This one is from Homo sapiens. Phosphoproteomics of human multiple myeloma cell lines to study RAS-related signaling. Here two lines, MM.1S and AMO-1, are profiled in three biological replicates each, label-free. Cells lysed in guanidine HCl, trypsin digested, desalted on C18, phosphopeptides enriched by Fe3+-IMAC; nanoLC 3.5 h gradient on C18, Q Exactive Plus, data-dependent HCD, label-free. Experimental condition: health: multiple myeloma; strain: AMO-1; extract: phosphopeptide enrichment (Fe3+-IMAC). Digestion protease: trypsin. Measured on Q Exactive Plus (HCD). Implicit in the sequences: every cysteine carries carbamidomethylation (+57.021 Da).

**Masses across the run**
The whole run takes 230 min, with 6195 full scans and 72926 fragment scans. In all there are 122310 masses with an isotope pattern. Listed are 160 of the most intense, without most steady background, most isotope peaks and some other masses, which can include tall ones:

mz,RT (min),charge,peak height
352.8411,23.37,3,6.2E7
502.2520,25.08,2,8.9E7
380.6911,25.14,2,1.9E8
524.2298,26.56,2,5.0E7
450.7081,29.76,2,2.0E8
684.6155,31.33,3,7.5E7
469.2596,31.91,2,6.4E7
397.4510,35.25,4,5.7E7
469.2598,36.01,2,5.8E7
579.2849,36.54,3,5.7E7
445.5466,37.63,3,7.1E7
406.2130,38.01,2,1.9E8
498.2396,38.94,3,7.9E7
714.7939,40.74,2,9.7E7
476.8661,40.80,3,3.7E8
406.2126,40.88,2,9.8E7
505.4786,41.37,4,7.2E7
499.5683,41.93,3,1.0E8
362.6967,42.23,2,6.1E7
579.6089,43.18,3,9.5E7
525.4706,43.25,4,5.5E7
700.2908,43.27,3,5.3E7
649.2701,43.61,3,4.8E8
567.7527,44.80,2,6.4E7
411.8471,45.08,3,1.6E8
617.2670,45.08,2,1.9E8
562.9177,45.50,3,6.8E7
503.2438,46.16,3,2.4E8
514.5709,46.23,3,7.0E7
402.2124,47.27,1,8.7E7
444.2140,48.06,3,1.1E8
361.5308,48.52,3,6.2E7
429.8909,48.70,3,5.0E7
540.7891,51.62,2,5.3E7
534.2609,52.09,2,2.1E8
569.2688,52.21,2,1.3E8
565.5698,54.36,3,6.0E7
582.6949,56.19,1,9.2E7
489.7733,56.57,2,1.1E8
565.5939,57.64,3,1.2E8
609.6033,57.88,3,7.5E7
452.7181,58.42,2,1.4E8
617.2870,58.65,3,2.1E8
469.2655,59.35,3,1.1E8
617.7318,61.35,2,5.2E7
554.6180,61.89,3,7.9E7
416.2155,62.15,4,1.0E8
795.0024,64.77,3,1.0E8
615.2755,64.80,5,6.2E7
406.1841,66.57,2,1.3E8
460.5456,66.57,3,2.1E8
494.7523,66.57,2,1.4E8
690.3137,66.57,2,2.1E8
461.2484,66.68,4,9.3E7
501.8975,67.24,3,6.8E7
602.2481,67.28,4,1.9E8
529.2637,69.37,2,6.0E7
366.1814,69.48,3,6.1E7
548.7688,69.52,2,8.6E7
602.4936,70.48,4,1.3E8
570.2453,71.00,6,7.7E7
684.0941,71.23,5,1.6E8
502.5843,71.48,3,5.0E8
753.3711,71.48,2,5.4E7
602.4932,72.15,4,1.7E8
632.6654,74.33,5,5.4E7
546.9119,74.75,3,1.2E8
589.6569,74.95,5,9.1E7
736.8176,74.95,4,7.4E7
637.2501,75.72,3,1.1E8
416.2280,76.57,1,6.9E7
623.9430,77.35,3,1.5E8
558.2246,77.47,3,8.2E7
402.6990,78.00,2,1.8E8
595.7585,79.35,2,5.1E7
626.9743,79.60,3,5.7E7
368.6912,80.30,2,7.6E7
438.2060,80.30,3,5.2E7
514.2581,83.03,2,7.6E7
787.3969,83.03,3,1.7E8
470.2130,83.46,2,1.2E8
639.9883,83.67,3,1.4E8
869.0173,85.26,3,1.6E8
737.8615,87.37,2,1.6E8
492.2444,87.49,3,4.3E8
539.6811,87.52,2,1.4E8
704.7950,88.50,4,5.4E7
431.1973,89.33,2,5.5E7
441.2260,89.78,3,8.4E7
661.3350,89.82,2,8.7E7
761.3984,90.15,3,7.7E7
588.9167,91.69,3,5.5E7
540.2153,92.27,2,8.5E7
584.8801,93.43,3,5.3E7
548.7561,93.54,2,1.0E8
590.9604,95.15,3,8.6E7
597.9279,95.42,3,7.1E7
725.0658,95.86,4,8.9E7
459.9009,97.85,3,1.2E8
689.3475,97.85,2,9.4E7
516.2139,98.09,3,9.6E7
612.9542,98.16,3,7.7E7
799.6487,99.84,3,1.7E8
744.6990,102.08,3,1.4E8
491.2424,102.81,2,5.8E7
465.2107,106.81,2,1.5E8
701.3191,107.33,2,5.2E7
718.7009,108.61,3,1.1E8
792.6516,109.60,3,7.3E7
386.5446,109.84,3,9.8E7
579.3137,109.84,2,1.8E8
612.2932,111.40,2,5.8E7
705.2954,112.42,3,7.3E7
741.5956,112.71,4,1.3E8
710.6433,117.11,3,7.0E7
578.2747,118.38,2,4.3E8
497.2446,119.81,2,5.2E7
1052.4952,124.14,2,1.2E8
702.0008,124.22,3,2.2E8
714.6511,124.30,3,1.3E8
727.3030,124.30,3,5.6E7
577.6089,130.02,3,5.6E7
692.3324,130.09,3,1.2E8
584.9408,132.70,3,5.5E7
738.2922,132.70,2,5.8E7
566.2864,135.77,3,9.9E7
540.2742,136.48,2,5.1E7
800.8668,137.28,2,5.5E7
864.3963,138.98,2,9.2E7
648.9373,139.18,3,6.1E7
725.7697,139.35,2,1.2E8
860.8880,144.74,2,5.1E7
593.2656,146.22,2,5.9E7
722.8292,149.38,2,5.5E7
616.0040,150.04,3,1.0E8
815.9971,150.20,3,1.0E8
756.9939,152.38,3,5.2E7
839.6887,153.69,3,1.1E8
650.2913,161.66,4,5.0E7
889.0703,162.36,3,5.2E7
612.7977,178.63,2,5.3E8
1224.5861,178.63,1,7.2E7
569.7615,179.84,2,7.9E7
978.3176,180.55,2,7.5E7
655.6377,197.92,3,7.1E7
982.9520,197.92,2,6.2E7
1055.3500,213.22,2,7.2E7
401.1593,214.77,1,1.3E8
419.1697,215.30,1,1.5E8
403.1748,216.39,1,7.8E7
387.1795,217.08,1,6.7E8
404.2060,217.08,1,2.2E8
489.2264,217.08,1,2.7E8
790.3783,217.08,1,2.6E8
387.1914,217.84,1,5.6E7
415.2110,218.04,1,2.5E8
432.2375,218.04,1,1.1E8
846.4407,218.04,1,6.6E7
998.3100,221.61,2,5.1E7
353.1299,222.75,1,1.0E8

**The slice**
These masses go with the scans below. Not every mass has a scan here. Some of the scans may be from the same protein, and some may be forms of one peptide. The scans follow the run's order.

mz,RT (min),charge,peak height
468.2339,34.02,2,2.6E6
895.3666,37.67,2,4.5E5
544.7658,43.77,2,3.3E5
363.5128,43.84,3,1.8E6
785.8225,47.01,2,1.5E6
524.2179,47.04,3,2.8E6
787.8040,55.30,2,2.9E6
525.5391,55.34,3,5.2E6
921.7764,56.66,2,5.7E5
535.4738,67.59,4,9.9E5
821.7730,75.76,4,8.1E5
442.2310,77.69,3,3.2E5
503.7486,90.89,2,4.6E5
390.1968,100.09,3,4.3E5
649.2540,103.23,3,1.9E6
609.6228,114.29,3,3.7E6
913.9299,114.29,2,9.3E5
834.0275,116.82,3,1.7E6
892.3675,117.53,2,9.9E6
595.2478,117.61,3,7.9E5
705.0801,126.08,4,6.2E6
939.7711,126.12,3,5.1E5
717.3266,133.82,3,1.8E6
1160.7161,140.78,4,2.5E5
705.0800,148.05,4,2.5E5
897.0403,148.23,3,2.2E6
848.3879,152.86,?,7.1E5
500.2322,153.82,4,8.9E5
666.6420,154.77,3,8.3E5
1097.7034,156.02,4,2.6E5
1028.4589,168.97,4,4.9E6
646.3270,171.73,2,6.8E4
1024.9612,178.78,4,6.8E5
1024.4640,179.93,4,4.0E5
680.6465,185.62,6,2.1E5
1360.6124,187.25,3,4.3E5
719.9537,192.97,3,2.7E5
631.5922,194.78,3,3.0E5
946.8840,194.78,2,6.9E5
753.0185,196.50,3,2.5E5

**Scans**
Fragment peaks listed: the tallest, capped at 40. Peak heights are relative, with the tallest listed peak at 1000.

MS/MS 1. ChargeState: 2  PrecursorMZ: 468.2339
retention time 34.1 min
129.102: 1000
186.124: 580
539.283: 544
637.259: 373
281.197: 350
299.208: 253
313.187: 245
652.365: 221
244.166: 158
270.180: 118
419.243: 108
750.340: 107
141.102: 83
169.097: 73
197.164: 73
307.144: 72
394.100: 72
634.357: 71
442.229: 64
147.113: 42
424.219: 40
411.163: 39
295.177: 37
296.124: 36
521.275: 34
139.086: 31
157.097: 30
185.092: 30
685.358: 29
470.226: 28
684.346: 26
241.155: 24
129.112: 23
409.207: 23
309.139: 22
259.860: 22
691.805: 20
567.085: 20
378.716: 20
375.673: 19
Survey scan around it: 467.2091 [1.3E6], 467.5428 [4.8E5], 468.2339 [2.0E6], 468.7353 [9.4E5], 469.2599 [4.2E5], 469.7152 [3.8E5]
Likeliest peptide: GKLPES(+79.97)PK, probability 99%
Fragment ions:
* 147.113 = y1
* 244.166 = y2
* 411.163 = y3
* 637.259 = y5
* 750.340 = y6
* 375.673 = y6^2+
* 186.124 = b2
* 299.208 = b3
* 129.102 = y1-H2O
* 313.187 = y3-H3PO4
* 442.229 = y4-H3PO4
* 539.283 = y5-H3PO4
* 652.365 = y6-H3PO4
* 169.097 = b2-NH3
* 281.197 = b3-H2O
* 419.243 = parent-H3PO4^2+
* 394.100 = internal PES(+79.97)

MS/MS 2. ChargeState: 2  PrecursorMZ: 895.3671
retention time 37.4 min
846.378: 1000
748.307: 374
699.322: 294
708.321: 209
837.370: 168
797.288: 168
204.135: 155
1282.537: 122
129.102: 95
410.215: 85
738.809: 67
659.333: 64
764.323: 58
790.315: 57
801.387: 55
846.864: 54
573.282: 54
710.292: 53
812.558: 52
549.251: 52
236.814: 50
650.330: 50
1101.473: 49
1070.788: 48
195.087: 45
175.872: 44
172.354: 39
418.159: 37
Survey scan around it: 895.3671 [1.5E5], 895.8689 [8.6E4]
Likeliest peptide: SKGHYEVTGS(+79.97)DDETGK, probability 80%; or SKGHYEVT(+79.97)GSDDETGK, probability 15%
The site of the modification is ambiguous.
Fragment ions for the first candidate:
* 204.135 = y2
* 549.251 = y5
* 410.215 = b4
* 573.282 = b5
* 801.387 = b7
* 129.102 = y1-H2O
* 790.315 = y8-H3PO4
* 1282.537 = y12-H3PO4
* 738.809 = y14-H3PO4^2+
* 846.378 = parent-H3PO4^2+
* 195.087 = internal GH

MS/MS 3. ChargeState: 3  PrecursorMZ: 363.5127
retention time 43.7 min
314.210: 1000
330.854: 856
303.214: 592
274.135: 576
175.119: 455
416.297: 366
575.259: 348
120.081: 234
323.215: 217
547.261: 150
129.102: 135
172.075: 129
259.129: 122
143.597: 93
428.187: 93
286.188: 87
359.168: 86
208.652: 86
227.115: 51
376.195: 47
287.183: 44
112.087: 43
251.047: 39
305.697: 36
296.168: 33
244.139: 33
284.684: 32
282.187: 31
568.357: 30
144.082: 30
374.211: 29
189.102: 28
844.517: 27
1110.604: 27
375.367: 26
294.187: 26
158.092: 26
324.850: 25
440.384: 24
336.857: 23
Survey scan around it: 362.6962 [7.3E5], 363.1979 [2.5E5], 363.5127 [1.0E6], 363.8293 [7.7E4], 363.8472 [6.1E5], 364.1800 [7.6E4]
Likeliest peptide: SRDS(+79.97)FLKR, probability 99%
Fragment ions:
* 175.119 = y1
* 303.214 = y2
* 416.297 = y3
* 208.652 = y3^2+
* 282.187 = y4^2+
* 244.139 = b2
* 359.168 = b3
* 158.092 = y1-NH3
* 286.188 = y2-NH3
* 143.597 = y2-NH3^2+
* 374.211 = y6-H3PO4^2+
* 227.115 = b2-NH3
* 428.187 = b4-H3PO4
* 575.259 = b5-H3PO4
* 330.854 = parent-H3PO4^3+
* 112.087 = Imm-R-NH3
* 120.081 = Imm-F

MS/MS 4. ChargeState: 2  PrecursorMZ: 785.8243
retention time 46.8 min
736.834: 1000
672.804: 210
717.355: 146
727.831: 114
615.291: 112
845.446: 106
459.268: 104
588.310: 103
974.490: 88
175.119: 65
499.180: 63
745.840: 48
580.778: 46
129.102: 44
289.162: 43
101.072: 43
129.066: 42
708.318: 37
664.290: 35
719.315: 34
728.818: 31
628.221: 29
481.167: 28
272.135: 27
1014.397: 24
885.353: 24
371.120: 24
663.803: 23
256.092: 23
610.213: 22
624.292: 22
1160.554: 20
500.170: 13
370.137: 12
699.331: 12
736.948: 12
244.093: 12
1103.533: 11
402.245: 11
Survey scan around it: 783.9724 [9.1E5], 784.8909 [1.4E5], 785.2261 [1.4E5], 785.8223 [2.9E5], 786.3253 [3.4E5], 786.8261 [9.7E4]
Likeliest peptide: GADS(+79.97)GEEKEEGINR, probability 99%
Fragment ions:
* 175.119 = y1
* 289.162 = y2
* 402.245 = y3
* 459.268 = y4
* 588.310 = y5
* 717.355 = y6
* 845.446 = y7
* 974.490 = y8
* 1103.533 = y9
* 1160.554 = y10
* 580.778 = y10^2+
* 129.066 = b2
* 244.093 = b3
* 272.135 = y2-NH3
* 615.291 = y11-H3PO4^2+
* 672.804 = y12-H3PO4^2+
* 708.318 = y13-H3PO4^2+
* 370.137 = b5-H3PO4
* 499.180 = b6-H3PO4
* 628.221 = b7-H3PO4
* 885.353 = b9-H3PO4
* 1014.397 = b10-H3PO4
* 101.072 = a2
* 736.834 = parent-H3PO4^2+

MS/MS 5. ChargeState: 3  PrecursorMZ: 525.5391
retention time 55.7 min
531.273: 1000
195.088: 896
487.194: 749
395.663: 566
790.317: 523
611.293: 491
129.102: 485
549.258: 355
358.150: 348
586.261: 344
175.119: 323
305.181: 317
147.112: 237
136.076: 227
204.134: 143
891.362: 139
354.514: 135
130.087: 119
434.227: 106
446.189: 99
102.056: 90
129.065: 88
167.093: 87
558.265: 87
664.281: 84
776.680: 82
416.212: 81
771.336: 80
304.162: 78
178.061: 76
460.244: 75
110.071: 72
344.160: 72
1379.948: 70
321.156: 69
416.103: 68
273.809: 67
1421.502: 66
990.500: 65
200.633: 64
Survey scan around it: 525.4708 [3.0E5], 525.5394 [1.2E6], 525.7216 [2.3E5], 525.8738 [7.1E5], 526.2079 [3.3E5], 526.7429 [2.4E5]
Likeliest peptide: GHYEVTGS(+79.97)DDETGK, probability 98%
Fragment ions:
* 147.112 = y1
* 204.134 = y2
* 305.181 = y3
* 434.227 = y4
* 549.258 = y5
* 664.281 = y6
* 195.088 = b2
* 358.150 = b3
* 487.194 = b4
* 586.261 = b5
* 344.160 = b6^2+
* 129.102 = y1-H2O
* 130.087 = y1-NH3
* 416.212 = y4-H2O
* 790.317 = y8-H3PO4
* 395.663 = y8-H3PO4^2+
* 891.362 = y9-H3PO4
* 446.189 = y9-H3PO4^2+
* 167.093 = a2
* 558.265 = a5
* 102.056 = Imm-E
* 110.071 = Imm-H
* 136.076 = Imm-Y

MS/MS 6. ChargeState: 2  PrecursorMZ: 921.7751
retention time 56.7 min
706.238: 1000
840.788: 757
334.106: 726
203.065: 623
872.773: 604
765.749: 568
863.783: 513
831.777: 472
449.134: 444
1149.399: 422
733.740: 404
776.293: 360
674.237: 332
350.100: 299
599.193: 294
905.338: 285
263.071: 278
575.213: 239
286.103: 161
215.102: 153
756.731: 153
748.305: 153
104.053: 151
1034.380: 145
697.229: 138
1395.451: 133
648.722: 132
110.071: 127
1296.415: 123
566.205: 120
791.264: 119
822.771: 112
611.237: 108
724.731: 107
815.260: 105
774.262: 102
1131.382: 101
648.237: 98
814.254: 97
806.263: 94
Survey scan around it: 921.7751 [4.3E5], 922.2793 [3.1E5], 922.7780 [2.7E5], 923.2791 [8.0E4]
Likeliest peptide: no confident match

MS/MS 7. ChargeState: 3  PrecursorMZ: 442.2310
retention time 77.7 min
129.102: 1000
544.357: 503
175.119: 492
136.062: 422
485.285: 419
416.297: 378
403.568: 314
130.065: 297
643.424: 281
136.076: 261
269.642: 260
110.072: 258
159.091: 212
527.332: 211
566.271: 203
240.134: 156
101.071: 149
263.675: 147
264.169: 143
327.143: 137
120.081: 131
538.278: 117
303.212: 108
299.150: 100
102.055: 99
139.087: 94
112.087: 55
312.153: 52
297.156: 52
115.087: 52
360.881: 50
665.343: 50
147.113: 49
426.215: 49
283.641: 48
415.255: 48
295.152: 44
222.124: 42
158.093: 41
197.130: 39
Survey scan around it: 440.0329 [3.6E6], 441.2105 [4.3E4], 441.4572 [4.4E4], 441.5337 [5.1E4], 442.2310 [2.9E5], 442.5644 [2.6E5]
Likeliest peptide: EKGT(+79.97)WVQLKR, probability 99%
Fragment ions:
* 175.119 = y1
* 303.212 = y2
* 416.297 = y3
* 544.357 = y4
* 643.424 = y5
* 415.255 = y6^2+
* 158.093 = y1-NH3
* 527.332 = y4-NH3
* 264.169 = y4-NH3^2+
* 485.285 = y8-H3PO4^2+
* 240.134 = b2-H2O
* 297.156 = b3-H2O
* 102.055 = a1
* 101.071 = Imm-Q
* 112.087 = Imm-R-NH3
* 159.091 = Imm-W

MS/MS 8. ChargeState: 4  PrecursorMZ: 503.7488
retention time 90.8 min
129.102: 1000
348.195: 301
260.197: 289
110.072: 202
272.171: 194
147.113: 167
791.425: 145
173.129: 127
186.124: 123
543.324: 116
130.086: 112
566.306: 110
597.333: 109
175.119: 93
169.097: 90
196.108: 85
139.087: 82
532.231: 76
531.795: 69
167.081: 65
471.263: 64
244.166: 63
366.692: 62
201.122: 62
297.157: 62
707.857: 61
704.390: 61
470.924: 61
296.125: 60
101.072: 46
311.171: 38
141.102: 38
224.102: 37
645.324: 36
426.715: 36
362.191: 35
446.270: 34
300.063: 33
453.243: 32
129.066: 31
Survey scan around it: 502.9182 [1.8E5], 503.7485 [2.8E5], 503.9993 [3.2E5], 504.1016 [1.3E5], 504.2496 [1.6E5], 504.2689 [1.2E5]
Likeliest peptide: GKGGVTGS(+79.97)PEASISGSKGDLK, probability 90%
Fragment ions:
* 147.113 = y1
* 260.197 = y2
* 704.390 = y7
* 791.425 = y8
* 531.795 = y11^2+
* 186.124 = b2
* 129.102 = y1-H2O
* 130.086 = y1-NH3
* 707.857 = y15-H3PO4^2+
* 169.097 = b2-NH3
* 362.191 = b9-H3PO4^2+
* 426.715 = b10-H3PO4^2+

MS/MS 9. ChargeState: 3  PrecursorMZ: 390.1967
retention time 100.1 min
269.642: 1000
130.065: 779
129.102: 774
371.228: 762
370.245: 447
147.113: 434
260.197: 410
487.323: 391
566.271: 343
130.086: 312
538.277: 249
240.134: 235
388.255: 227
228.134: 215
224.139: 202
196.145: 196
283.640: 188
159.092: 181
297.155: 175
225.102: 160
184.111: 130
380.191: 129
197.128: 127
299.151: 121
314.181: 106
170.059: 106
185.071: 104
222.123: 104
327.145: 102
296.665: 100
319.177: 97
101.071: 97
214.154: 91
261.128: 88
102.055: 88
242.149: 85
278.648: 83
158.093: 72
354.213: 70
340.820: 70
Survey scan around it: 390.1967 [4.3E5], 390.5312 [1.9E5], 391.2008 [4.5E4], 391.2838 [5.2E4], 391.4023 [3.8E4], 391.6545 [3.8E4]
Relative to scan 7, this peptide measures about 156.10 Da lighter. Moved by the same mass: that scan's y2 to 147.113 (y1 here), y3 to 260.197 (y2 here), y4 to 388.255 (y3 here), y5 to 487.323 (y4 here).
Likeliest peptide: EKGT(+79.97)WVQLK, probability 99%
Fragment ions:
* 147.113 = y1
* 260.197 = y2
* 388.255 = y3
* 487.323 = y4
* 129.102 = y1-H2O
* 130.086 = y1-NH3
* 370.245 = y3-H2O
* 371.228 = y3-NH3
* 240.134 = b2-H2O
* 297.155 = b3-H2O
* 102.055 = a1
* 101.071 = Imm-Q
* 159.092 = Imm-W

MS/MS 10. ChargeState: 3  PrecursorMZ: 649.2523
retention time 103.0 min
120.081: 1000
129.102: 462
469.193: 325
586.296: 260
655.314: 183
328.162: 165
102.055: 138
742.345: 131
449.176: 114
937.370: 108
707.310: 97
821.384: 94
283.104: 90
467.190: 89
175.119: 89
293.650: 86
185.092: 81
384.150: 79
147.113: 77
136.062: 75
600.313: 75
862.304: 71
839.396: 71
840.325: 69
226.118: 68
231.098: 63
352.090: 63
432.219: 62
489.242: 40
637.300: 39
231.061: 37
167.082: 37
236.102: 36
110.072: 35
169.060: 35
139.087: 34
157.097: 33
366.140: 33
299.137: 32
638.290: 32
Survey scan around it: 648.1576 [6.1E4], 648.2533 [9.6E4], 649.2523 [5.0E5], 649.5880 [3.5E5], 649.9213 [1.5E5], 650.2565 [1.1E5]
Likeliest peptide: EGNTTEDDFPSS(+79.97)PGNGNK, probability 90%
Fragment ions:
* 147.113 = y1
* 432.219 = y4
* 489.242 = y5
* 586.296 = y6
* 293.650 = y6^2+
* 840.325 = y8
* 937.370 = y9
* 469.193 = y9^2+
* 862.304 = b8
* 129.102 = y1-H2O
* 655.314 = y7-H3PO4
* 328.162 = y7-H3PO4^2+
* 742.345 = y8-H3PO4
* 839.396 = y9-H3PO4
* 169.060 = b2-H2O
* 283.104 = b3-H2O
* 384.150 = b4-H2O
* 102.055 = a1
* 157.097 = internal PS-CO
* 167.082 = internal PS-H2O
* 185.092 = internal PS
* 231.061 = internal DD
* 231.098 = internal TE
* 352.090 = internal PSS(+79.97)
* 120.081 = Imm-F

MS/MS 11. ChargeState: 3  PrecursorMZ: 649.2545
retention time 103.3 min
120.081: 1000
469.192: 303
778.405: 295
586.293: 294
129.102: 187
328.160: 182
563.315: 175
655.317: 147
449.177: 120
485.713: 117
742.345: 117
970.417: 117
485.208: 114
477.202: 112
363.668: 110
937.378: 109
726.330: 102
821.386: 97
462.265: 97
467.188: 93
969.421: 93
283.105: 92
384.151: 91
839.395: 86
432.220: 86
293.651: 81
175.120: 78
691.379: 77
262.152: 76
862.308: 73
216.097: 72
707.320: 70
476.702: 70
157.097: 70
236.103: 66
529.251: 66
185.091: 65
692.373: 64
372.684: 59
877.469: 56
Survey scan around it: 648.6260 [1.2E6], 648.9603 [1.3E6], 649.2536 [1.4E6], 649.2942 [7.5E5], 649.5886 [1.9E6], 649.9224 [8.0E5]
The same precursor as scan 10 and at about the same time. Recurring here: scan 10's b8, y4, y6, y6^2+, y9 and y9^2+.
Likeliest peptide: EGNTTEDDFPSS(+79.97)PGNGNK, probability 90%
Fragment ions:
* 432.220 = y4
* 586.293 = y6
* 293.651 = y6^2+
* 937.378 = y9
* 469.192 = y9^2+
* 862.308 = b8
* 129.102 = y1-H2O
* 655.317 = y7-H3PO4
* 328.160 = y7-H3PO4^2+
* 742.345 = y8-H3PO4
* 839.395 = y9-H3PO4
* 283.105 = b3-H2O
* 384.151 = b4-H2O
* 157.097 = internal PS-CO
* 185.091 = internal PS
* 216.097 = internal NT
* 120.081 = Imm-F

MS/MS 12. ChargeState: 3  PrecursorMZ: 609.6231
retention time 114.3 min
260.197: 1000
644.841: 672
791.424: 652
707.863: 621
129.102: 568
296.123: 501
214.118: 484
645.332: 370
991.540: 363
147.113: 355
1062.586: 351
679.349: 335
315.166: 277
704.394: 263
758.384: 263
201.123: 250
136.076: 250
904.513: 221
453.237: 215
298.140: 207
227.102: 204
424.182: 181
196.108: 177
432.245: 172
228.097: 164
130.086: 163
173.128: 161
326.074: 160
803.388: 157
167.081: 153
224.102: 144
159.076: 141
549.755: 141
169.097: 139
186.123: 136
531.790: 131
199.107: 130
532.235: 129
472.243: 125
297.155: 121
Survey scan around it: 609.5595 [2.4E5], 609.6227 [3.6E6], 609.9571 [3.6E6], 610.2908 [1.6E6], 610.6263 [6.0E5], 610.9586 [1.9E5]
Compared with scan 8, this peptide measures about 185.12 Da lighter. The peaks in common include that scan's y1, y2, y7, y8 and y11^2+.
Likeliest peptide: GGVTGS(+79.97)PEASISGSKGDLK, probability 99%
Fragment ions:
* 147.113 = y1
* 260.197 = y2
* 432.245 = y4
* 704.394 = y7
* 791.424 = y8
* 904.513 = y9
* 991.540 = y10
* 1062.586 = y11
* 531.790 = y11^2+
* 644.841 = y13^2+
* 214.118 = b3
* 315.166 = b4
* 129.102 = y1-H2O
* 130.086 = y1-NH3
* 679.349 = y14-H3PO4^2+
* 707.863 = y15-H3PO4^2+
* 758.384 = y16-H3PO4^2+
* 196.108 = b3-H2O
* 297.155 = b4-H2O
* 186.123 = a3
* 159.076 = internal TG
* 173.128 = internal VT-CO
* 199.107 = internal PE-CO
* 201.123 = internal VT
* 227.102 = internal PE
* 298.140 = internal PEA
* 326.074 = internal TGS(+79.97)

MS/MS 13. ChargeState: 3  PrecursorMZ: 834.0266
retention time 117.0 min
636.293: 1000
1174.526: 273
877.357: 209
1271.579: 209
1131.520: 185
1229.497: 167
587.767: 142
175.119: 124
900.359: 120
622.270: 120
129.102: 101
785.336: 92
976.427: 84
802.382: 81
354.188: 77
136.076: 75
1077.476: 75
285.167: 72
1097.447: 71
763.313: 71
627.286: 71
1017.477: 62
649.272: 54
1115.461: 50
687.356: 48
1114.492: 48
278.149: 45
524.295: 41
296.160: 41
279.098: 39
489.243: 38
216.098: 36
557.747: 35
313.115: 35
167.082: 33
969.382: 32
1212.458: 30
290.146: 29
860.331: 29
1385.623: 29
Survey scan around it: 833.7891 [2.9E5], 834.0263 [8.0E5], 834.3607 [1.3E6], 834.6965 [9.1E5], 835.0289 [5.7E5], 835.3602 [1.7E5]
Likeliest peptide: RQS(+79.97)GLYDSQNPPTVNNCAQDR, probability 99%
Fragment ions:
* 175.119 = y1
* 290.146 = y2
* 489.243 = y4
* 649.272 = y5
* 763.313 = y6
* 877.357 = y7
* 976.427 = y8
* 1077.476 = y9
* 1174.526 = y10
* 587.767 = y10^2+
* 1271.579 = y11
* 636.293 = y11^2+
* 1385.623 = y12
* 285.167 = b2
* 622.270 = b5
* 785.336 = b6
* 900.359 = b7
* 1115.461 = b9
* 1229.497 = b10
* 860.331 = y7-NH3
* 627.286 = y11-H2O^2+
* 354.188 = b3-H3PO4
* 524.295 = b5-H3PO4
* 687.356 = b6-H3PO4
* 802.382 = b7-H3PO4
* 969.382 = b8-H2O
* 1017.477 = b9-H3PO4
* 1097.447 = b9-H2O
* 1131.520 = b10-H3PO4
* 1212.458 = b10-NH3
* 1114.492 = b20-H3PO4^2+
* 216.098 = internal SQ
* 278.149 = internal PPT-H2O
* 279.098 = internal YD
* 296.160 = internal PPT
* 136.076 = Imm-Y

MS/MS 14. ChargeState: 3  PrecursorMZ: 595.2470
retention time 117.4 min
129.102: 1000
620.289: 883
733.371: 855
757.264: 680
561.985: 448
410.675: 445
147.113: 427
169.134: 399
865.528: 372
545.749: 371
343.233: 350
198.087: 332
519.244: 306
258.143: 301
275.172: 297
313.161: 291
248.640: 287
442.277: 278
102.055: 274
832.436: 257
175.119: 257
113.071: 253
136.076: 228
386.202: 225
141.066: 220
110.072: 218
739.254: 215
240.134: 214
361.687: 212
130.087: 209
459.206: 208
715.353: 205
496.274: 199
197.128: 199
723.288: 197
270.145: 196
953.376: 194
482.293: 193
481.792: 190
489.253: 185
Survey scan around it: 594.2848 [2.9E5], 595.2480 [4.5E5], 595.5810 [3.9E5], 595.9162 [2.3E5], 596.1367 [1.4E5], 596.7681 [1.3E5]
Likeliest peptide: S(+79.97)AGEEEDGPVLTDEQK, probability 99%
Fragment ions:
* 147.113 = y1
* 275.172 = y2
* 519.244 = y4
* 620.289 = y5
* 733.371 = y6
* 832.436 = y7
* 129.102 = y1-H2O
* 130.087 = y1-NH3
* 258.143 = y2-NH3
* 386.202 = y3-H2O
* 715.353 = y6-H2O
* 141.066 = b2-H3PO4
* 198.087 = b3-H3PO4
* 757.264 = b8-H3PO4
* 953.376 = b10-H3PO4
* 169.134 = internal PV-CO
* 197.128 = internal PV
* 459.206 = internal LTDE
* 102.055 = Imm-E

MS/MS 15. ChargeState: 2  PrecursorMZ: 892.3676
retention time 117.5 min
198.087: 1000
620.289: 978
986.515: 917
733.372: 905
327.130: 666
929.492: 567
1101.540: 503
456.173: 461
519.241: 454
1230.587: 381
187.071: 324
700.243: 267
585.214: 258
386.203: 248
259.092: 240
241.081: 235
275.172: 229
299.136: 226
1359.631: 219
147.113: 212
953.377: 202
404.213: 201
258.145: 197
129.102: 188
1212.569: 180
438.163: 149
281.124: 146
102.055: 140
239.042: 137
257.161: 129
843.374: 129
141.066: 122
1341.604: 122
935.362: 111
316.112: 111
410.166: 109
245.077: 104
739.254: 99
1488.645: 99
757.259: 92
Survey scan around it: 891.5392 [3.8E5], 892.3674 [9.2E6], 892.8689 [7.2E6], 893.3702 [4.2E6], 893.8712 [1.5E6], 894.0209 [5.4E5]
Same neutral mass as scan 14, in a different charge state and at about the same time. Recurring here: that scan's y1, y2, y4, y5 and y6.
Likeliest peptide: S(+79.97)AGEEEDGPVLTDEQK, probability 99%
Fragment ions:
* 147.113 = y1
* 275.172 = y2
* 404.213 = y3
* 519.241 = y4
* 620.289 = y5
* 733.372 = y6
* 929.492 = y8
* 986.515 = y9
* 1101.540 = y10
* 1230.587 = y11
* 1359.631 = y12
* 239.042 = b2
* 129.102 = y1-H2O
* 257.161 = y2-H2O
* 258.145 = y2-NH3
* 386.203 = y3-H2O
* 1212.569 = y11-H2O
* 1341.604 = y12-H2O
* 141.066 = b2-H3PO4
* 198.087 = b3-H3PO4
* 327.130 = b4-H3PO4
* 456.173 = b5-H3PO4
* 585.214 = b6-H3PO4
* 700.243 = b7-H3PO4
* 757.259 = b8-H3PO4
* 953.377 = b10-H3PO4
* 843.374 = parent-H3PO4^2+
* 187.071 = internal GE
* 241.081 = internal EE-H2O
* 245.077 = internal ED
* 259.092 = internal EE
* 316.112 = internal GEE
* 102.055 = Imm-E

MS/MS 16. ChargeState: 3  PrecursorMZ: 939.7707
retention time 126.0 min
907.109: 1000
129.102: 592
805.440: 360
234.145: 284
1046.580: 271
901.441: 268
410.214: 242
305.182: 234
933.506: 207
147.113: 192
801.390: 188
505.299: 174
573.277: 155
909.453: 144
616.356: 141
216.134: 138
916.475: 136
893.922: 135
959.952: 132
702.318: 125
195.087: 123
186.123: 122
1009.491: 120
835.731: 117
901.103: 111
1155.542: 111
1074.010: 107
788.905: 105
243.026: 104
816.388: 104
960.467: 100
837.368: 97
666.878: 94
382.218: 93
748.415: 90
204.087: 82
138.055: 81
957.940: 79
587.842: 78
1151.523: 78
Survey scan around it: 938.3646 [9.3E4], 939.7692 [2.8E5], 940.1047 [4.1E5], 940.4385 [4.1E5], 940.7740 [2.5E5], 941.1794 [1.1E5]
Likeliest peptide: SKGHYEVTGS(+79.97)DDETGKLQGSGVSLASK, probability 85%; or SKGHYEVT(+79.97)GSDDETGKLQGSGVSLASK, probability 15%
The site of the modification is ambiguous.
Fragment ions for the first candidate:
* 147.113 = y1
* 234.145 = y2
* 305.182 = y3
* 505.299 = y5
* 748.415 = y8
* 805.440 = y9
* 933.506 = y10
* 1046.580 = y11
* 587.842 = y12^2+
* 616.356 = y13^2+
* 666.878 = y14^2+
* 788.905 = y16^2+
* 216.134 = b2
* 410.214 = b4
* 573.277 = b5
* 702.318 = b6
* 801.390 = b7
* 129.102 = y1-H2O
* 916.475 = y10-NH3
* 909.453 = y19-H3PO4^2+
* 1009.491 = y21-H3PO4^2+
* 1074.010 = y22-H3PO4^2+
* 1155.542 = y23-H3PO4^2+
* 837.368 = b16-H3PO4^2+
* 893.922 = b17-H3PO4^2+
* 957.940 = b18-H3PO4^2+
* 1151.523 = b23-H3PO4^2+
* 382.218 = a4
* 907.109 = parent-H3PO4^3+
* 186.123 = internal KG
* 195.087 = internal GH

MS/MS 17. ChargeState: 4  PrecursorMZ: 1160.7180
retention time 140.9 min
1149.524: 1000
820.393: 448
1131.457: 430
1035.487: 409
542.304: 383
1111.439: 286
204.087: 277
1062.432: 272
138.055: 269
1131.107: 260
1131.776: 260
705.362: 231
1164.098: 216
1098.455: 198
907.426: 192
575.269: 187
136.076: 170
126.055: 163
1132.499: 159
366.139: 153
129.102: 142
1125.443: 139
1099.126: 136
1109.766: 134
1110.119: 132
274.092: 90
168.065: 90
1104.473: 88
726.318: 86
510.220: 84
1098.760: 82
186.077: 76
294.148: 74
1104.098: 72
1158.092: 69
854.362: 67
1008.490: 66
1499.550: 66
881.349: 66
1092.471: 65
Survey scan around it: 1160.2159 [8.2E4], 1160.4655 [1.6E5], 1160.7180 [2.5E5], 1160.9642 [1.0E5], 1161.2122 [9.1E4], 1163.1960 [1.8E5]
Likeliest peptide: RQSGLYDSQNPPTVNNCAQDRES(+79.97)PDGS(+79.97)YTEEQSQESEM(+15.99)K as its M+2 isotope, probability 30%; or RQSGLYDSQNPPTVNNCAQDRES(+79.97)PDGSYT(+79.97)EEQSQESEM(+15.99)K as its M+2 isotope, probability 15%; or RQSGLYDSQNPPT(+79.97)VNNCAQDRES(+79.97)PDGSYTEEQSQESEM(+15.99)K as its M+2 isotope, probability 15%; or RQSGLYDSQNPPTVNNCAQDRES(+79.97)PDGSY(+79.97)TEEQSQESEM(+15.99)K as its M+2 isotope, probability 10%; or anything else, probability 30%
The site of the modification is ambiguous.
Fragment ions for the first candidate:
* 294.148 = y2
* 510.220 = y4
* 854.362 = y7
* 1111.439 = y9
* 542.304 = b5
* 705.362 = b6
* 820.393 = b7
* 907.426 = b8
* 1035.487 = b9
* 1149.524 = b10
* 575.269 = b10^2+
* 129.102 = y1-H2O
* 1132.499 = b10-NH3
* 136.076 = Imm-Y

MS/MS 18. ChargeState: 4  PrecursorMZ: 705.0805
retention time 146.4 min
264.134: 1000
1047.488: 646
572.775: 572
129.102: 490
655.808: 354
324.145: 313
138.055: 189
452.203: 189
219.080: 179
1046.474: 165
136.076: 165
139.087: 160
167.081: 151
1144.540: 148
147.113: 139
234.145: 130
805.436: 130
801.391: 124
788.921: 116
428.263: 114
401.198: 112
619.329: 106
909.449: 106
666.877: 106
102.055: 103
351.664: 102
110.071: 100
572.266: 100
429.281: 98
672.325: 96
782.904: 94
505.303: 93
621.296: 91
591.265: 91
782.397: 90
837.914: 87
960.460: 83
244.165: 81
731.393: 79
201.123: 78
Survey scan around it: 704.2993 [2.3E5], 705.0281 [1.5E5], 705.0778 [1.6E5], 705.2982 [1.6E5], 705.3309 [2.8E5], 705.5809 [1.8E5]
Same neutral mass as scan 16, in a different charge state, but 20 min later. Recurring here: that scan's b7, y1, y2, y5, y9, y14^2+ and y16^2+.
Likeliest peptide: SKGHYEVTGS(+79.97)DDETGKLQGSGVSLASK, probability 75%; or SKGHYEVT(+79.97)GSDDETGKLQGSGVSLASK, probability 10%
The site of the modification is ambiguous.
Fragment ions for the first candidate:
* 147.113 = y1
* 234.145 = y2
* 505.303 = y5
* 805.436 = y9
* 666.877 = y14^2+
* 731.393 = y15^2+
* 788.921 = y16^2+
* 351.664 = b6^2+
* 801.391 = b7
* 401.198 = b7^2+
* 129.102 = y1-H2O
* 201.123 = y4-NH3^2+
* 837.914 = y17-NH3^2+
* 909.449 = y19-H3PO4^2+
* 102.055 = Imm-E
* 110.071 = Imm-H
* 136.076 = Imm-Y

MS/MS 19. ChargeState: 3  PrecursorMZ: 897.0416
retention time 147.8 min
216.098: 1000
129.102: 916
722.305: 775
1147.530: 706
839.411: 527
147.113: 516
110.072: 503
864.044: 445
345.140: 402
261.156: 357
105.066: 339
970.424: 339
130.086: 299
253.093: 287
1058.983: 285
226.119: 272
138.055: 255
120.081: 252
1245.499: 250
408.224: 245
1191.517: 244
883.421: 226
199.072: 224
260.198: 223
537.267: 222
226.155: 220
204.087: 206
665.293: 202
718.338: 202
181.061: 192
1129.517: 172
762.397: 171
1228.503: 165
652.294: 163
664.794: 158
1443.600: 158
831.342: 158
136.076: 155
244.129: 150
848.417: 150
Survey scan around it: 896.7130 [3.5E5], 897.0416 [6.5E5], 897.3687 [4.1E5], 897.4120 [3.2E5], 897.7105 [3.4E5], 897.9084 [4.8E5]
Likeliest peptide: unknown

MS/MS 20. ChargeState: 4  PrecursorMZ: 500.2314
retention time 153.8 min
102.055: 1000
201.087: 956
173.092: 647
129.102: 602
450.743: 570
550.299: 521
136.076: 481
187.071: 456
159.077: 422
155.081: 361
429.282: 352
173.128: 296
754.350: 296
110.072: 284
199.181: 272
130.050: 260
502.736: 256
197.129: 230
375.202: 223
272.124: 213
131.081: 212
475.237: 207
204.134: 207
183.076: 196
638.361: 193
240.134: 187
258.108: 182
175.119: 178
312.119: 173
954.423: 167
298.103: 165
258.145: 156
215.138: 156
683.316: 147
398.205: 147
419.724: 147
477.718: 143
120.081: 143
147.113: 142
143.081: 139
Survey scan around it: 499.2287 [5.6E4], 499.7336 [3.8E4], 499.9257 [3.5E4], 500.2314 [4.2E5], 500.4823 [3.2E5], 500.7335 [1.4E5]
Likeliest peptide: ASLGSLEGEAEAEASS(+79.97)PKGK, probability 75%; or ASLGSLEGEAEAEAS(+79.97)SPKGK, probability 15%
The site of the modification is ambiguous.
Fragment ions for the first candidate:
* 147.113 = y1
* 204.134 = y2
* 429.282 = y4
* 683.316 = y6
* 754.350 = y7
* 954.423 = y9
* 477.718 = y9^2+
* 159.077 = b2
* 129.102 = y1-H2O
* 398.205 = b5-H2O
* 131.081 = a2
* 102.055 = Imm-E

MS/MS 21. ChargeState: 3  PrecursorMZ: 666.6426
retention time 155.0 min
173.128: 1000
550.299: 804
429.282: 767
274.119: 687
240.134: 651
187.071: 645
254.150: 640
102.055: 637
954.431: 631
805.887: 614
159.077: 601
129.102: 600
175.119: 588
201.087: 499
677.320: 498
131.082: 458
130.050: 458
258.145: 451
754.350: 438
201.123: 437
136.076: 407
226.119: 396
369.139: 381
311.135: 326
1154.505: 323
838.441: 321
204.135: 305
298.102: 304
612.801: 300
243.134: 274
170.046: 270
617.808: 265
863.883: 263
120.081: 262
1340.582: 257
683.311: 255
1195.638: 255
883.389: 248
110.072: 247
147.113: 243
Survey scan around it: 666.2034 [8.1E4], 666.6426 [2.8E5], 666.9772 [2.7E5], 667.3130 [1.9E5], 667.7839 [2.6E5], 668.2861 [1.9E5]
Likeliest peptide: ASLGSLEGEAEAEASS(+79.97)PKGK, probability 85%; or ASLGSLEGEAEAEAS(+79.97)SPKGK, probability 10%
The site of the modification is ambiguous.
Fragment ions for the first candidate:
* 147.113 = y1
* 204.135 = y2
* 429.282 = y4
* 683.311 = y6
* 754.350 = y7
* 883.389 = y8
* 954.431 = y9
* 1154.505 = y11
* 1340.582 = y13
* 863.883 = y17^2+
* 159.077 = b2
* 129.102 = y1-H2O
* 254.150 = b3-H2O
* 131.082 = a2
* 240.134 = internal SLG-H2O
* 258.145 = internal SLG
* 102.055 = Imm-E

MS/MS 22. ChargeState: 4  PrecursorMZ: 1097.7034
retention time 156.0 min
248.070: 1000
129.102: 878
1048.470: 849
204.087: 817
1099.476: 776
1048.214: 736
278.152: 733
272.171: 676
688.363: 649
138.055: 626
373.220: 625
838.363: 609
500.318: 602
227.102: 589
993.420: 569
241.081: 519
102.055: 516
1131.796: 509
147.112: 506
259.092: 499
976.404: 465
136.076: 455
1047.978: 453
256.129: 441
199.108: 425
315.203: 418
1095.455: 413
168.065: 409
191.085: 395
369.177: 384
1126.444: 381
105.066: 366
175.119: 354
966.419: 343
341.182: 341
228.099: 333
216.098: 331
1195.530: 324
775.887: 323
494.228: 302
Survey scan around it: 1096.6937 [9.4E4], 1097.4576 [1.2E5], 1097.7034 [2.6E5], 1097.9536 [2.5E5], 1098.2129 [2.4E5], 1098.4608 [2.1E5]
Likeliest peptide: QSGLYDSQNPPTVNNCAQDRES(+79.97)PDGSYTEEQSQESEMK as its M+2 isotope, probability 30%; or QSGLYDSQNPPTVNNCAQDRESPDGS(+79.97)YTEEQSQESEMK as its M+2 isotope, probability 10%; or QSGLYDSQNPPTVNNCAQDRESPDGSY(+79.97)TEEQSQESEMK as its M+2 isotope, probability 5%; or QSGLYDSQNPPT(+79.97)VNNCAQDRESPDGSYTEEQSQESEMK as its M+2 isotope, probability 5%; or anything else, probability 50%
The site of the modification is ambiguous.
Fragment ions for the first candidate:
* 147.112 = y1
* 278.152 = y2
* 494.228 = y4
* 838.363 = y7
* 966.419 = y8
* 1095.455 = y9
* 1131.796 = y29^3+
* 216.098 = b2
* 993.420 = b9
* 129.102 = y1-H2O
* 369.177 = b4-NH3
* 976.404 = b9-NH3
* 102.055 = Imm-E
* 136.076 = Imm-Y

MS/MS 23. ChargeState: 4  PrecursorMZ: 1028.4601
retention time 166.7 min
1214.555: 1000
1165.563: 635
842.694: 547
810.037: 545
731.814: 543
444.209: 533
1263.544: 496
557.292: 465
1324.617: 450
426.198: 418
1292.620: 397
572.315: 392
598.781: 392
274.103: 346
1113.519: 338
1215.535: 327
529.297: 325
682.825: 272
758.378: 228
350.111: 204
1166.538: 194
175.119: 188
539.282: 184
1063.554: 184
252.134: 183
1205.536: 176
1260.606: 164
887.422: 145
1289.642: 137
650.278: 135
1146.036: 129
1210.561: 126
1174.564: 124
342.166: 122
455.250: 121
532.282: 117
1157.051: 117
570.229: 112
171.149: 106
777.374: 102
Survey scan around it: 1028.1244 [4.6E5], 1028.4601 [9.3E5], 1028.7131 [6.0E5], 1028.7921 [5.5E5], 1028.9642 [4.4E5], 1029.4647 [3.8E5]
Likeliest peptide: RYVEPPEM(+15.99)IGPM(+15.99)RPEQFSDEVEPAT(+79.97)PEEGEPATQR, probability 55%; or anything else, probability 45%
Fragment ions:
* 175.119 = y1
* 572.315 = y5
* 758.378 = y7
* 887.422 = y8
* 1113.519 = y10
* 731.814 = y13^2+
* 598.781 = y11-H3PO4^2+
* 682.825 = y13-H3PO4^2+
* 350.111 = internal PAT(+79.97)

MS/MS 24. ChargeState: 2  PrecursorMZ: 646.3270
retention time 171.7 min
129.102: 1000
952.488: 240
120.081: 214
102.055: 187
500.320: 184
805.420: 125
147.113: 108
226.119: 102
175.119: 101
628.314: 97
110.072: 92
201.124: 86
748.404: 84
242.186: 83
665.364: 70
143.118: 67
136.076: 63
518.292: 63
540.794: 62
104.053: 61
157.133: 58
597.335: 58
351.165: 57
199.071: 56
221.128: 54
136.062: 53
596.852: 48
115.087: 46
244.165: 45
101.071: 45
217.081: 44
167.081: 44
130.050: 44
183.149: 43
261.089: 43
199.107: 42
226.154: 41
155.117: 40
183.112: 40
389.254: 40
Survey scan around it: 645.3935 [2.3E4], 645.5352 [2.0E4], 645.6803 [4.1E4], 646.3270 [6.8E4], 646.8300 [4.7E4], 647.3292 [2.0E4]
Likeliest peptide: LKFGT(+79.97)FGGLGSK, probability 95%
Fragment ions:
* 147.113 = y1
* 518.292 = y6
* 665.364 = y7
* 242.186 = b2
* 389.254 = b3
* 129.102 = y1-H2O
* 748.404 = y8-H3PO4
* 805.420 = y9-H3PO4
* 952.488 = y10-H3PO4
* 540.794 = y11-H3PO4^2+
* 597.335 = parent-H3PO4^2+
* 120.081 = Imm-F

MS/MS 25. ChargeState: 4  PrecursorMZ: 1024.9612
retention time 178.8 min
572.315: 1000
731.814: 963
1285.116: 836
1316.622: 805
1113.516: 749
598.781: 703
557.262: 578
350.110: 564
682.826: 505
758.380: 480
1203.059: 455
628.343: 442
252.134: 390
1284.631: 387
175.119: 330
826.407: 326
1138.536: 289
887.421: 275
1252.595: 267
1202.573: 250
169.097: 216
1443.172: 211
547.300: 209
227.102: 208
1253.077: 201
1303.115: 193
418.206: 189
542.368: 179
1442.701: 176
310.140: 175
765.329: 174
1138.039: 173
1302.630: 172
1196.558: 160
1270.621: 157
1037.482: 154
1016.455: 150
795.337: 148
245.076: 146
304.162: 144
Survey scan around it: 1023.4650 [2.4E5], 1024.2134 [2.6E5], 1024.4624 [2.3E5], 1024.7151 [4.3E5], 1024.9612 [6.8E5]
Likeliest peptide: RYVEPPEM(+15.99)IGPMRPEQFSDEVEPAT(+79.97)PEEGEPATQR as its M+2 isotope, probability 65%; or RYVEPPEMIGPM(+15.99)RPEQFSDEVEPAT(+79.97)PEEGEPATQR as its M+2 isotope, probability 25%
The site of the modification is ambiguous.
Fragment ions for the first candidate:
* 175.119 = y1
* 572.315 = y5
* 758.380 = y7
* 887.421 = y8
* 1016.455 = y9
* 1113.516 = y10
* 557.262 = y10^2+
* 731.814 = y13^2+
* 1138.536 = b19^2+
* 1203.059 = b20^2+
* 1196.558 = y11-H3PO4
* 598.781 = y11-H3PO4^2+
* 682.826 = y13-H3PO4^2+
* 826.407 = b14-H2O^2+
* 169.097 = internal PA
* 227.102 = internal EP
* 245.076 = internal DE
* 350.110 = internal PAT(+79.97)

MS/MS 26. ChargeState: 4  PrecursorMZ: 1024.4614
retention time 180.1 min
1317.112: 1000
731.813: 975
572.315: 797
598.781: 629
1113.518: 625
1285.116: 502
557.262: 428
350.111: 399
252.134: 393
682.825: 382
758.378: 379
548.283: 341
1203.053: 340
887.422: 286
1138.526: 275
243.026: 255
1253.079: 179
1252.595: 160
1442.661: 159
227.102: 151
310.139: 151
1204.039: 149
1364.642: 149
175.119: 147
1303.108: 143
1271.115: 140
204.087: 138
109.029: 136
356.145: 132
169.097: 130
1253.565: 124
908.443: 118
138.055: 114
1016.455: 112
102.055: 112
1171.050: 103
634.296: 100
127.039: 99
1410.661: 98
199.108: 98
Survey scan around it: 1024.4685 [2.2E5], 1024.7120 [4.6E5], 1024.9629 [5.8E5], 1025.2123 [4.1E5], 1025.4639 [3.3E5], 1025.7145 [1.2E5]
Likeliest peptide: RYVEPPEM(+15.99)IGPMRPEQFSDEVEPAT(+79.97)PEEGEPATQR, probability 65%; or RYVEPPEMIGPM(+15.99)RPEQFSDEVEPAT(+79.97)PEEGEPATQR, probability 25%
The site of the modification is ambiguous.
Fragment ions for the first candidate:
* 175.119 = y1
* 572.315 = y5
* 758.378 = y7
* 887.422 = y8
* 1113.518 = y10
* 557.262 = y10^2+
* 731.813 = y13^2+
* 548.283 = b4
* 1138.526 = b19^2+
* 1203.053 = b20^2+
* 1317.112 = b22^2+
* 598.781 = y11-H3PO4^2+
* 634.296 = y12-H3PO4^2+
* 1364.642 = y13-H3PO4
* 682.825 = y13-H3PO4^2+
* 1442.661 = b25-H3PO4^2+
* 169.097 = internal PA
* 199.108 = internal EP-CO
* 227.102 = internal EP
* 350.111 = internal PAT(+79.97)
* 356.145 = internal PEE
* 102.055 = Imm-E

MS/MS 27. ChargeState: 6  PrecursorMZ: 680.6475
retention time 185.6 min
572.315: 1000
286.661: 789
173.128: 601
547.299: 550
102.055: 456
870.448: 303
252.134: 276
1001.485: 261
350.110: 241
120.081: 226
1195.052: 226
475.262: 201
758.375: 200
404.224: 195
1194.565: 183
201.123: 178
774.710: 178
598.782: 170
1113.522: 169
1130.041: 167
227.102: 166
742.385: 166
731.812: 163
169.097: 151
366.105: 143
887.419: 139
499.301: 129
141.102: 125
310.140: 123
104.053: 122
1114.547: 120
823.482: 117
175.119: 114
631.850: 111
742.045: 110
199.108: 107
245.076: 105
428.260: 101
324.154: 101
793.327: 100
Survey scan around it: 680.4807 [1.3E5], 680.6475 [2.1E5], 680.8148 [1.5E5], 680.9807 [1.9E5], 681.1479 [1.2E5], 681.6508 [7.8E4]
Likeliest peptide: RYVQPPEMIGPMRPEQFSDEVEPAT(+79.97)PEEGEPATQR as its M+1 isotope, probability 90%
Fragment ions:
* 175.119 = y1
* 404.224 = y3
* 475.262 = y4
* 572.315 = y5
* 286.661 = y5^2+
* 758.375 = y7
* 887.419 = y8
* 1113.522 = y10
* 731.812 = y13^2+
* 547.299 = b4
* 870.448 = b7
* 1001.485 = b8
* 1130.041 = b19^2+
* 1194.565 = b20^2+
* 598.782 = y11-H3PO4^2+
* 141.102 = internal PA-CO
* 169.097 = internal PA
* 199.108 = internal PE-CO
* 227.102 = internal PE
* 245.076 = internal DE
* 324.154 = internal PPE
* 350.110 = internal PAT(+79.97)
* 102.055 = Imm-E
* 104.053 = Imm-M
* 120.081 = Imm-F

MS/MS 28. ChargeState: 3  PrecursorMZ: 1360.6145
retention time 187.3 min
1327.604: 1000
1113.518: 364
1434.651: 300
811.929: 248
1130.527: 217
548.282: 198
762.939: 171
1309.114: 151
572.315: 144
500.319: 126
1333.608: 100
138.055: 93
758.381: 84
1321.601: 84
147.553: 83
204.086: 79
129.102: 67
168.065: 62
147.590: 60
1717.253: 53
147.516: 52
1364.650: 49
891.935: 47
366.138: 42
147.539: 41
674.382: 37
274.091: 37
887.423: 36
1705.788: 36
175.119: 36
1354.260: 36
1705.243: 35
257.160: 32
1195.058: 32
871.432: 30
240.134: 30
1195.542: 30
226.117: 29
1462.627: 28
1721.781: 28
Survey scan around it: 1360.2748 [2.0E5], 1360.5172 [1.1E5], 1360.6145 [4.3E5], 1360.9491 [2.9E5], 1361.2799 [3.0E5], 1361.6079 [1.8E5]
Likeliest peptide: RYVEPPEMIGPMRPEQFSDEVEPAT(+79.97)PEEGEPATQR as its M+1 isotope, probability 90%
Fragment ions:
* 175.119 = y1
* 572.315 = y5
* 758.381 = y7
* 887.423 = y8
* 1113.518 = y10
* 1462.627 = y13
* 548.282 = b4
* 871.432 = b7
* 891.935 = b15^2+
* 1130.527 = b19^2+
* 1195.058 = b20^2+
* 1309.114 = b22^2+
* 1364.650 = y13-H3PO4
* 1721.781 = y16-H3PO4
* 1434.651 = b25-H3PO4^2+
* 1327.604 = parent-H3PO4^3+
* 1354.260 = parent-H2O^3+

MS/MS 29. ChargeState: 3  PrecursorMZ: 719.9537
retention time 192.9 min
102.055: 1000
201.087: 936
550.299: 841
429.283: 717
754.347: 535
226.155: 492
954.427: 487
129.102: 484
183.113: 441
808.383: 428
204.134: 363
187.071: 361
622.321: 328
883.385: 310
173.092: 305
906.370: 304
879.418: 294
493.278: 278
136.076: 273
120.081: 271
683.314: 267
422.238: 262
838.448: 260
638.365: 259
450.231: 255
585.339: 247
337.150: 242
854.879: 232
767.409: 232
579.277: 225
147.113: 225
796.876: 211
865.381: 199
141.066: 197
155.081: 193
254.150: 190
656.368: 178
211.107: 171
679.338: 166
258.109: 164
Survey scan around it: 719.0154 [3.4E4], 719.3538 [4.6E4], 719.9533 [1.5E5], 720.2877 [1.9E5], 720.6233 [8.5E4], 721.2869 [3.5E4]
Compared with scan 21, this peptide measures about 159.93 Da heavier. Recurring here: that scan's y1, y2, y4, y6, y7, y8 and y9.
Likeliest peptide: AS(+79.97)LGS(+79.97)LEGEAEAEASS(+79.97)PKGK, probability 85%; or AS(+79.97)LGS(+79.97)LEGEAEAEAS(+79.97)SPKGK, probability 10%
The site of the modification is ambiguous.
Fragment ions for the first candidate:
* 147.113 = y1
* 204.134 = y2
* 429.283 = y4
* 683.314 = y6
* 754.347 = y7
* 883.385 = y8
* 954.427 = y9
* 129.102 = y1-H2O
* 585.339 = y6-H3PO4
* 656.368 = y7-H3PO4
* 865.381 = y8-H2O
* 854.879 = y17-H3PO4^2+
* 141.066 = b2-H3PO4
* 254.150 = b3-H3PO4
* 906.370 = b9-H3PO4
* 258.109 = internal GEA
* 102.055 = Imm-E

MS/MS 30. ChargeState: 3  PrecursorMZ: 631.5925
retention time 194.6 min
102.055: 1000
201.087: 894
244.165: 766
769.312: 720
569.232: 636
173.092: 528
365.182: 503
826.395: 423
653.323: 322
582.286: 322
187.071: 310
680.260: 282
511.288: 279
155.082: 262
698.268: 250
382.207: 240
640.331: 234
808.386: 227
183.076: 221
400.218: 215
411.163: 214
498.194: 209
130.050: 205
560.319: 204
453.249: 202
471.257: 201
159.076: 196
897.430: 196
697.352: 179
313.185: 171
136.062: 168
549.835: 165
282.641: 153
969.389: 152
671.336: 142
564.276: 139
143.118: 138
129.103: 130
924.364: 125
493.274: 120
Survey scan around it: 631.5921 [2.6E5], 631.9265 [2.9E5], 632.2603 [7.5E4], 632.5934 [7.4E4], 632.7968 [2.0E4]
Likeliest peptide: ASLGS(+79.97)LEGEAEAEASS(+79.97)PK, probability 90%; or AS(+79.97)LGSLEGEAEAEASS(+79.97)PK, probability 5%
The site of the modification is ambiguous.
Fragment ions for the first candidate:
* 244.165 = y2
* 411.163 = y3
* 498.194 = y4
* 569.232 = y5
* 698.268 = y6
* 769.312 = y7
* 969.389 = y9
* 159.076 = b2
* 924.364 = b9
* 129.103 = y1-H2O
* 313.185 = y3-H3PO4
* 400.218 = y4-H3PO4
* 471.257 = y5-H3PO4
* 680.260 = y6-H2O
* 671.336 = y7-H3PO4
* 511.288 = b6-H3PO4
* 640.331 = b7-H3PO4
* 697.352 = b8-H3PO4
* 826.395 = b9-H3PO4
* 897.430 = b10-H3PO4
* 173.092 = internal EA-CO
* 183.076 = internal EA-H2O
* 187.071 = internal EG
* 201.087 = internal EA
* 102.055 = Imm-E

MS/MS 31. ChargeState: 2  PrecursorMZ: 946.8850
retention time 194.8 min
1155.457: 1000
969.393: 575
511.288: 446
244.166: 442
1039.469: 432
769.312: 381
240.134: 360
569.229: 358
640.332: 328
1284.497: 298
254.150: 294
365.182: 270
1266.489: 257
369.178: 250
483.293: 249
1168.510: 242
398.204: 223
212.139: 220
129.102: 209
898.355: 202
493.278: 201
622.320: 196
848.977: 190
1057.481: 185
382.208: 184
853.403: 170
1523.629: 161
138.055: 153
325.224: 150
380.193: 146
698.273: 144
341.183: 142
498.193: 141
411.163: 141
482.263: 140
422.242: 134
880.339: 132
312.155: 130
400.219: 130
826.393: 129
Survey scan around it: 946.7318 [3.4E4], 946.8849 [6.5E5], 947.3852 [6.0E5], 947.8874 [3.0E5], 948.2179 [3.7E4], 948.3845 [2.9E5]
The same neutral mass as scan 30, at another charge and at about the same time. Recurring here: scan 30's y2, y3, y4, y5, y6, y7 and y9.
Likeliest peptide: ASLGS(+79.97)LEGEAEAEASS(+79.97)PK, probability 90%; or AS(+79.97)LGSLEGEAEAEASS(+79.97)PK, probability 5%
The site of the modification is ambiguous.
Fragment ions for the first candidate:
* 244.166 = y2
* 411.163 = y3
* 498.193 = y4
* 569.229 = y5
* 698.273 = y6
* 769.312 = y7
* 898.355 = y8
* 969.393 = y9
* 1155.457 = y11
* 1284.497 = y12
* 129.102 = y1-H2O
* 400.219 = y4-H3PO4
* 880.339 = y8-H2O
* 1057.481 = y11-H3PO4
* 1266.489 = y12-H2O
* 1523.629 = y15-H3PO4
* 254.150 = b3-H2O
* 398.204 = b5-H3PO4
* 511.288 = b6-H3PO4
* 640.332 = b7-H3PO4
* 826.393 = b9-H3PO4

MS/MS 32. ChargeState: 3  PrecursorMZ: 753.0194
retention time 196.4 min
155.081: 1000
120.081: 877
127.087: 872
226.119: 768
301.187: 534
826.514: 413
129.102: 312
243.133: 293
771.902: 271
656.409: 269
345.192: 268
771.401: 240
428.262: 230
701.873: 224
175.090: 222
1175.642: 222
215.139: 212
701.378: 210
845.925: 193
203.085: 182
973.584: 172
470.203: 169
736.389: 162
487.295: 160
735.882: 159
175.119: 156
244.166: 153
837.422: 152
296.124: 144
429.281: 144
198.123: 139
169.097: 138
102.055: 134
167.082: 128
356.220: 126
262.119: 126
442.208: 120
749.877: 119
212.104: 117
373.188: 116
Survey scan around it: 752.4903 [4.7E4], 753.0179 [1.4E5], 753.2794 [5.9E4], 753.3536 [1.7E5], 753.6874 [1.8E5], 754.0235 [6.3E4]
Likeliest peptide: GPAFNMAS(+79.97)PESDFGINLKGPK, probability 99%
Fragment ions:
* 244.166 = y2
* 301.187 = y3
* 429.281 = y4
* 656.409 = y6
* 826.514 = y8
* 973.584 = y9
* 487.295 = y9^2+
* 1175.642 = y11
* 701.378 = y13^2+
* 155.081 = b2
* 226.119 = b3
* 373.188 = b4
* 129.102 = y1-H2O
* 735.882 = y14-H3PO4^2+
* 771.401 = y15-H3PO4^2+
* 470.203 = b5-NH3
* 127.087 = a2
* 198.123 = a3
* 345.192 = a4
* 169.097 = internal PA
* 175.090 = internal MA-CO
* 203.085 = internal MA
* 262.119 = internal FN
* 102.055 = Imm-E
* 120.081 = Imm-F
* 736.389 = y14-H3PO4^2+ iso1
* 771.902 = y15-H3PO4^2+ iso1

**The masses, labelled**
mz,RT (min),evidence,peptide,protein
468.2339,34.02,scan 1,GKLPES(+79.97)PK,UBTF
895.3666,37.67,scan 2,SKGHYEVTGS(+79.97)DDETGK (site uncertain),AHNAK
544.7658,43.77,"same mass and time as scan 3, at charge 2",SRDS(+79.97)FLKR,RPL21
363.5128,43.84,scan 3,SRDS(+79.97)FLKR,RPL21
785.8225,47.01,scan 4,GADS(+79.97)GEEKEEGINR,PBDC1
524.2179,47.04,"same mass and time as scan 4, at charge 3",GADS(+79.97)GEEKEEGINR,PBDC1
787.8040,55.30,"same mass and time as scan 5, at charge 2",GHYEVTGS(+79.97)DDETGK,AHNAK
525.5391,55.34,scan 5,GHYEVTGS(+79.97)DDETGK,AHNAK
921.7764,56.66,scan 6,no label,-
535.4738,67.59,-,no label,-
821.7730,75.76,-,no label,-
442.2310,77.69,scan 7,EKGT(+79.97)WVQLKR,RPL21
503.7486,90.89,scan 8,GKGGVTGS(+79.97)PEASISGSKGDLK,AHNAK
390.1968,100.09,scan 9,EKGT(+79.97)WVQLK,RPL21
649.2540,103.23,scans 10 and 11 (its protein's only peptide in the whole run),EGNTTEDDFPSS(+79.97)PGNGNK,WTAP (rests on one peptide)
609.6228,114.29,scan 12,GGVTGS(+79.97)PEASISGSKGDLK,AHNAK
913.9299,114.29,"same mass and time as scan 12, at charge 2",GGVTGS(+79.97)PEASISGSKGDLK,AHNAK
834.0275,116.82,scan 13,RQS(+79.97)GLYDSQNPPTVNNCAQDR,FNBP1
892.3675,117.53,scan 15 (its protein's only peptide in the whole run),S(+79.97)AGEEEDGPVLTDEQK,ARL6IP4 (rests on one peptide)
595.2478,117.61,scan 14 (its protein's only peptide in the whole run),S(+79.97)AGEEEDGPVLTDEQK,ARL6IP4 (rests on one peptide)
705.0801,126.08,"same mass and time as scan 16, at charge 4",SKGHYEVTGS(+79.97)DDETGKLQGSGVSLASK (site uncertain),AHNAK
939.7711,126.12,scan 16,SKGHYEVTGS(+79.97)DDETGKLQGSGVSLASK (site uncertain),AHNAK
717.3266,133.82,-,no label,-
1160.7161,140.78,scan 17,RQSGLYDSQNPPTVNNCAQDRES(+79.97)PDGS(+79.97)YTEEQSQESEM(+15.99)K as its M+2 isotope (only a guess),"FNBP1, if the peptide is right"
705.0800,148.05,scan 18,SKGHYEVTGS(+79.97)DDETGKLQGSGVSLASK (site uncertain),AHNAK
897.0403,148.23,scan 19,no label,-
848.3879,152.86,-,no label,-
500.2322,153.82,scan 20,ASLGSLEGEAEAEASS(+79.97)PKGK (site uncertain),AHNAK
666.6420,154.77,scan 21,ASLGSLEGEAEAEASS(+79.97)PKGK (site uncertain),AHNAK
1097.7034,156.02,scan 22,QSGLYDSQNPPTVNNCAQDRES(+79.97)PDGSYTEEQSQESEMK as its M+2 isotope (only a guess),"FNBP1, if the peptide is right"
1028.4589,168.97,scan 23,RYVEPPEM(+15.99)IGPM(+15.99)RPEQFSDEVEPAT(+79.97)PEEGEPATQR (uncertain),"GAGE13 (or a close relative), if the peptide is right"
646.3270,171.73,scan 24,LKFGT(+79.97)FGGLGSK,AHNAK
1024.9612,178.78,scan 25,RYVEPPEM(+15.99)IGPMRPEQFSDEVEPAT(+79.97)PEEGEPATQR as its M+2 isotope (site uncertain),GAGE13 (or a close relative)
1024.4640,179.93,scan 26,RYVEPPEM(+15.99)IGPMRPEQFSDEVEPAT(+79.97)PEEGEPATQR (site uncertain),GAGE13 (or a close relative)
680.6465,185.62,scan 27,RYVQPPEMIGPMRPEQFSDEVEPAT(+79.97)PEEGEPATQR as its M+1 isotope,GAGE12G (or a close relative)
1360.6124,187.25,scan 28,RYVEPPEMIGPMRPEQFSDEVEPAT(+79.97)PEEGEPATQR as its M+1 isotope,GAGE13 (or a close relative)
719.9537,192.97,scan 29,AS(+79.97)LGS(+79.97)LEGEAEAEASS(+79.97)PKGK (site uncertain),AHNAK
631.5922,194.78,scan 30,ASLGS(+79.97)LEGEAEAEASS(+79.97)PK (site uncertain),AHNAK
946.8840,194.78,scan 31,ASLGS(+79.97)LEGEAEAEASS(+79.97)PK (site uncertain),AHNAK
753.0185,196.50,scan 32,GPAFNMAS(+79.97)PESDFGINLKGPK,AHNAK

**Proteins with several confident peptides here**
- Scans 2, 5, 8, 12, 16, 18, 20, 21, 24, 29, 30, 31 and 32: 9 peptides of Neuroblast differentiation-associated protein AHNAK (AHNAK, Q09666). These scans cover residues 5545-5565, 5724-5744, 5748-5767 and 5820-5858 of its 5890 residues.
- Scans 3, 7 and 9: 3 peptides of Large ribosomal subunit protein eL21 (RPL21, P46778). These scans cover residues 101-108 and 121-130 of its 160 residues.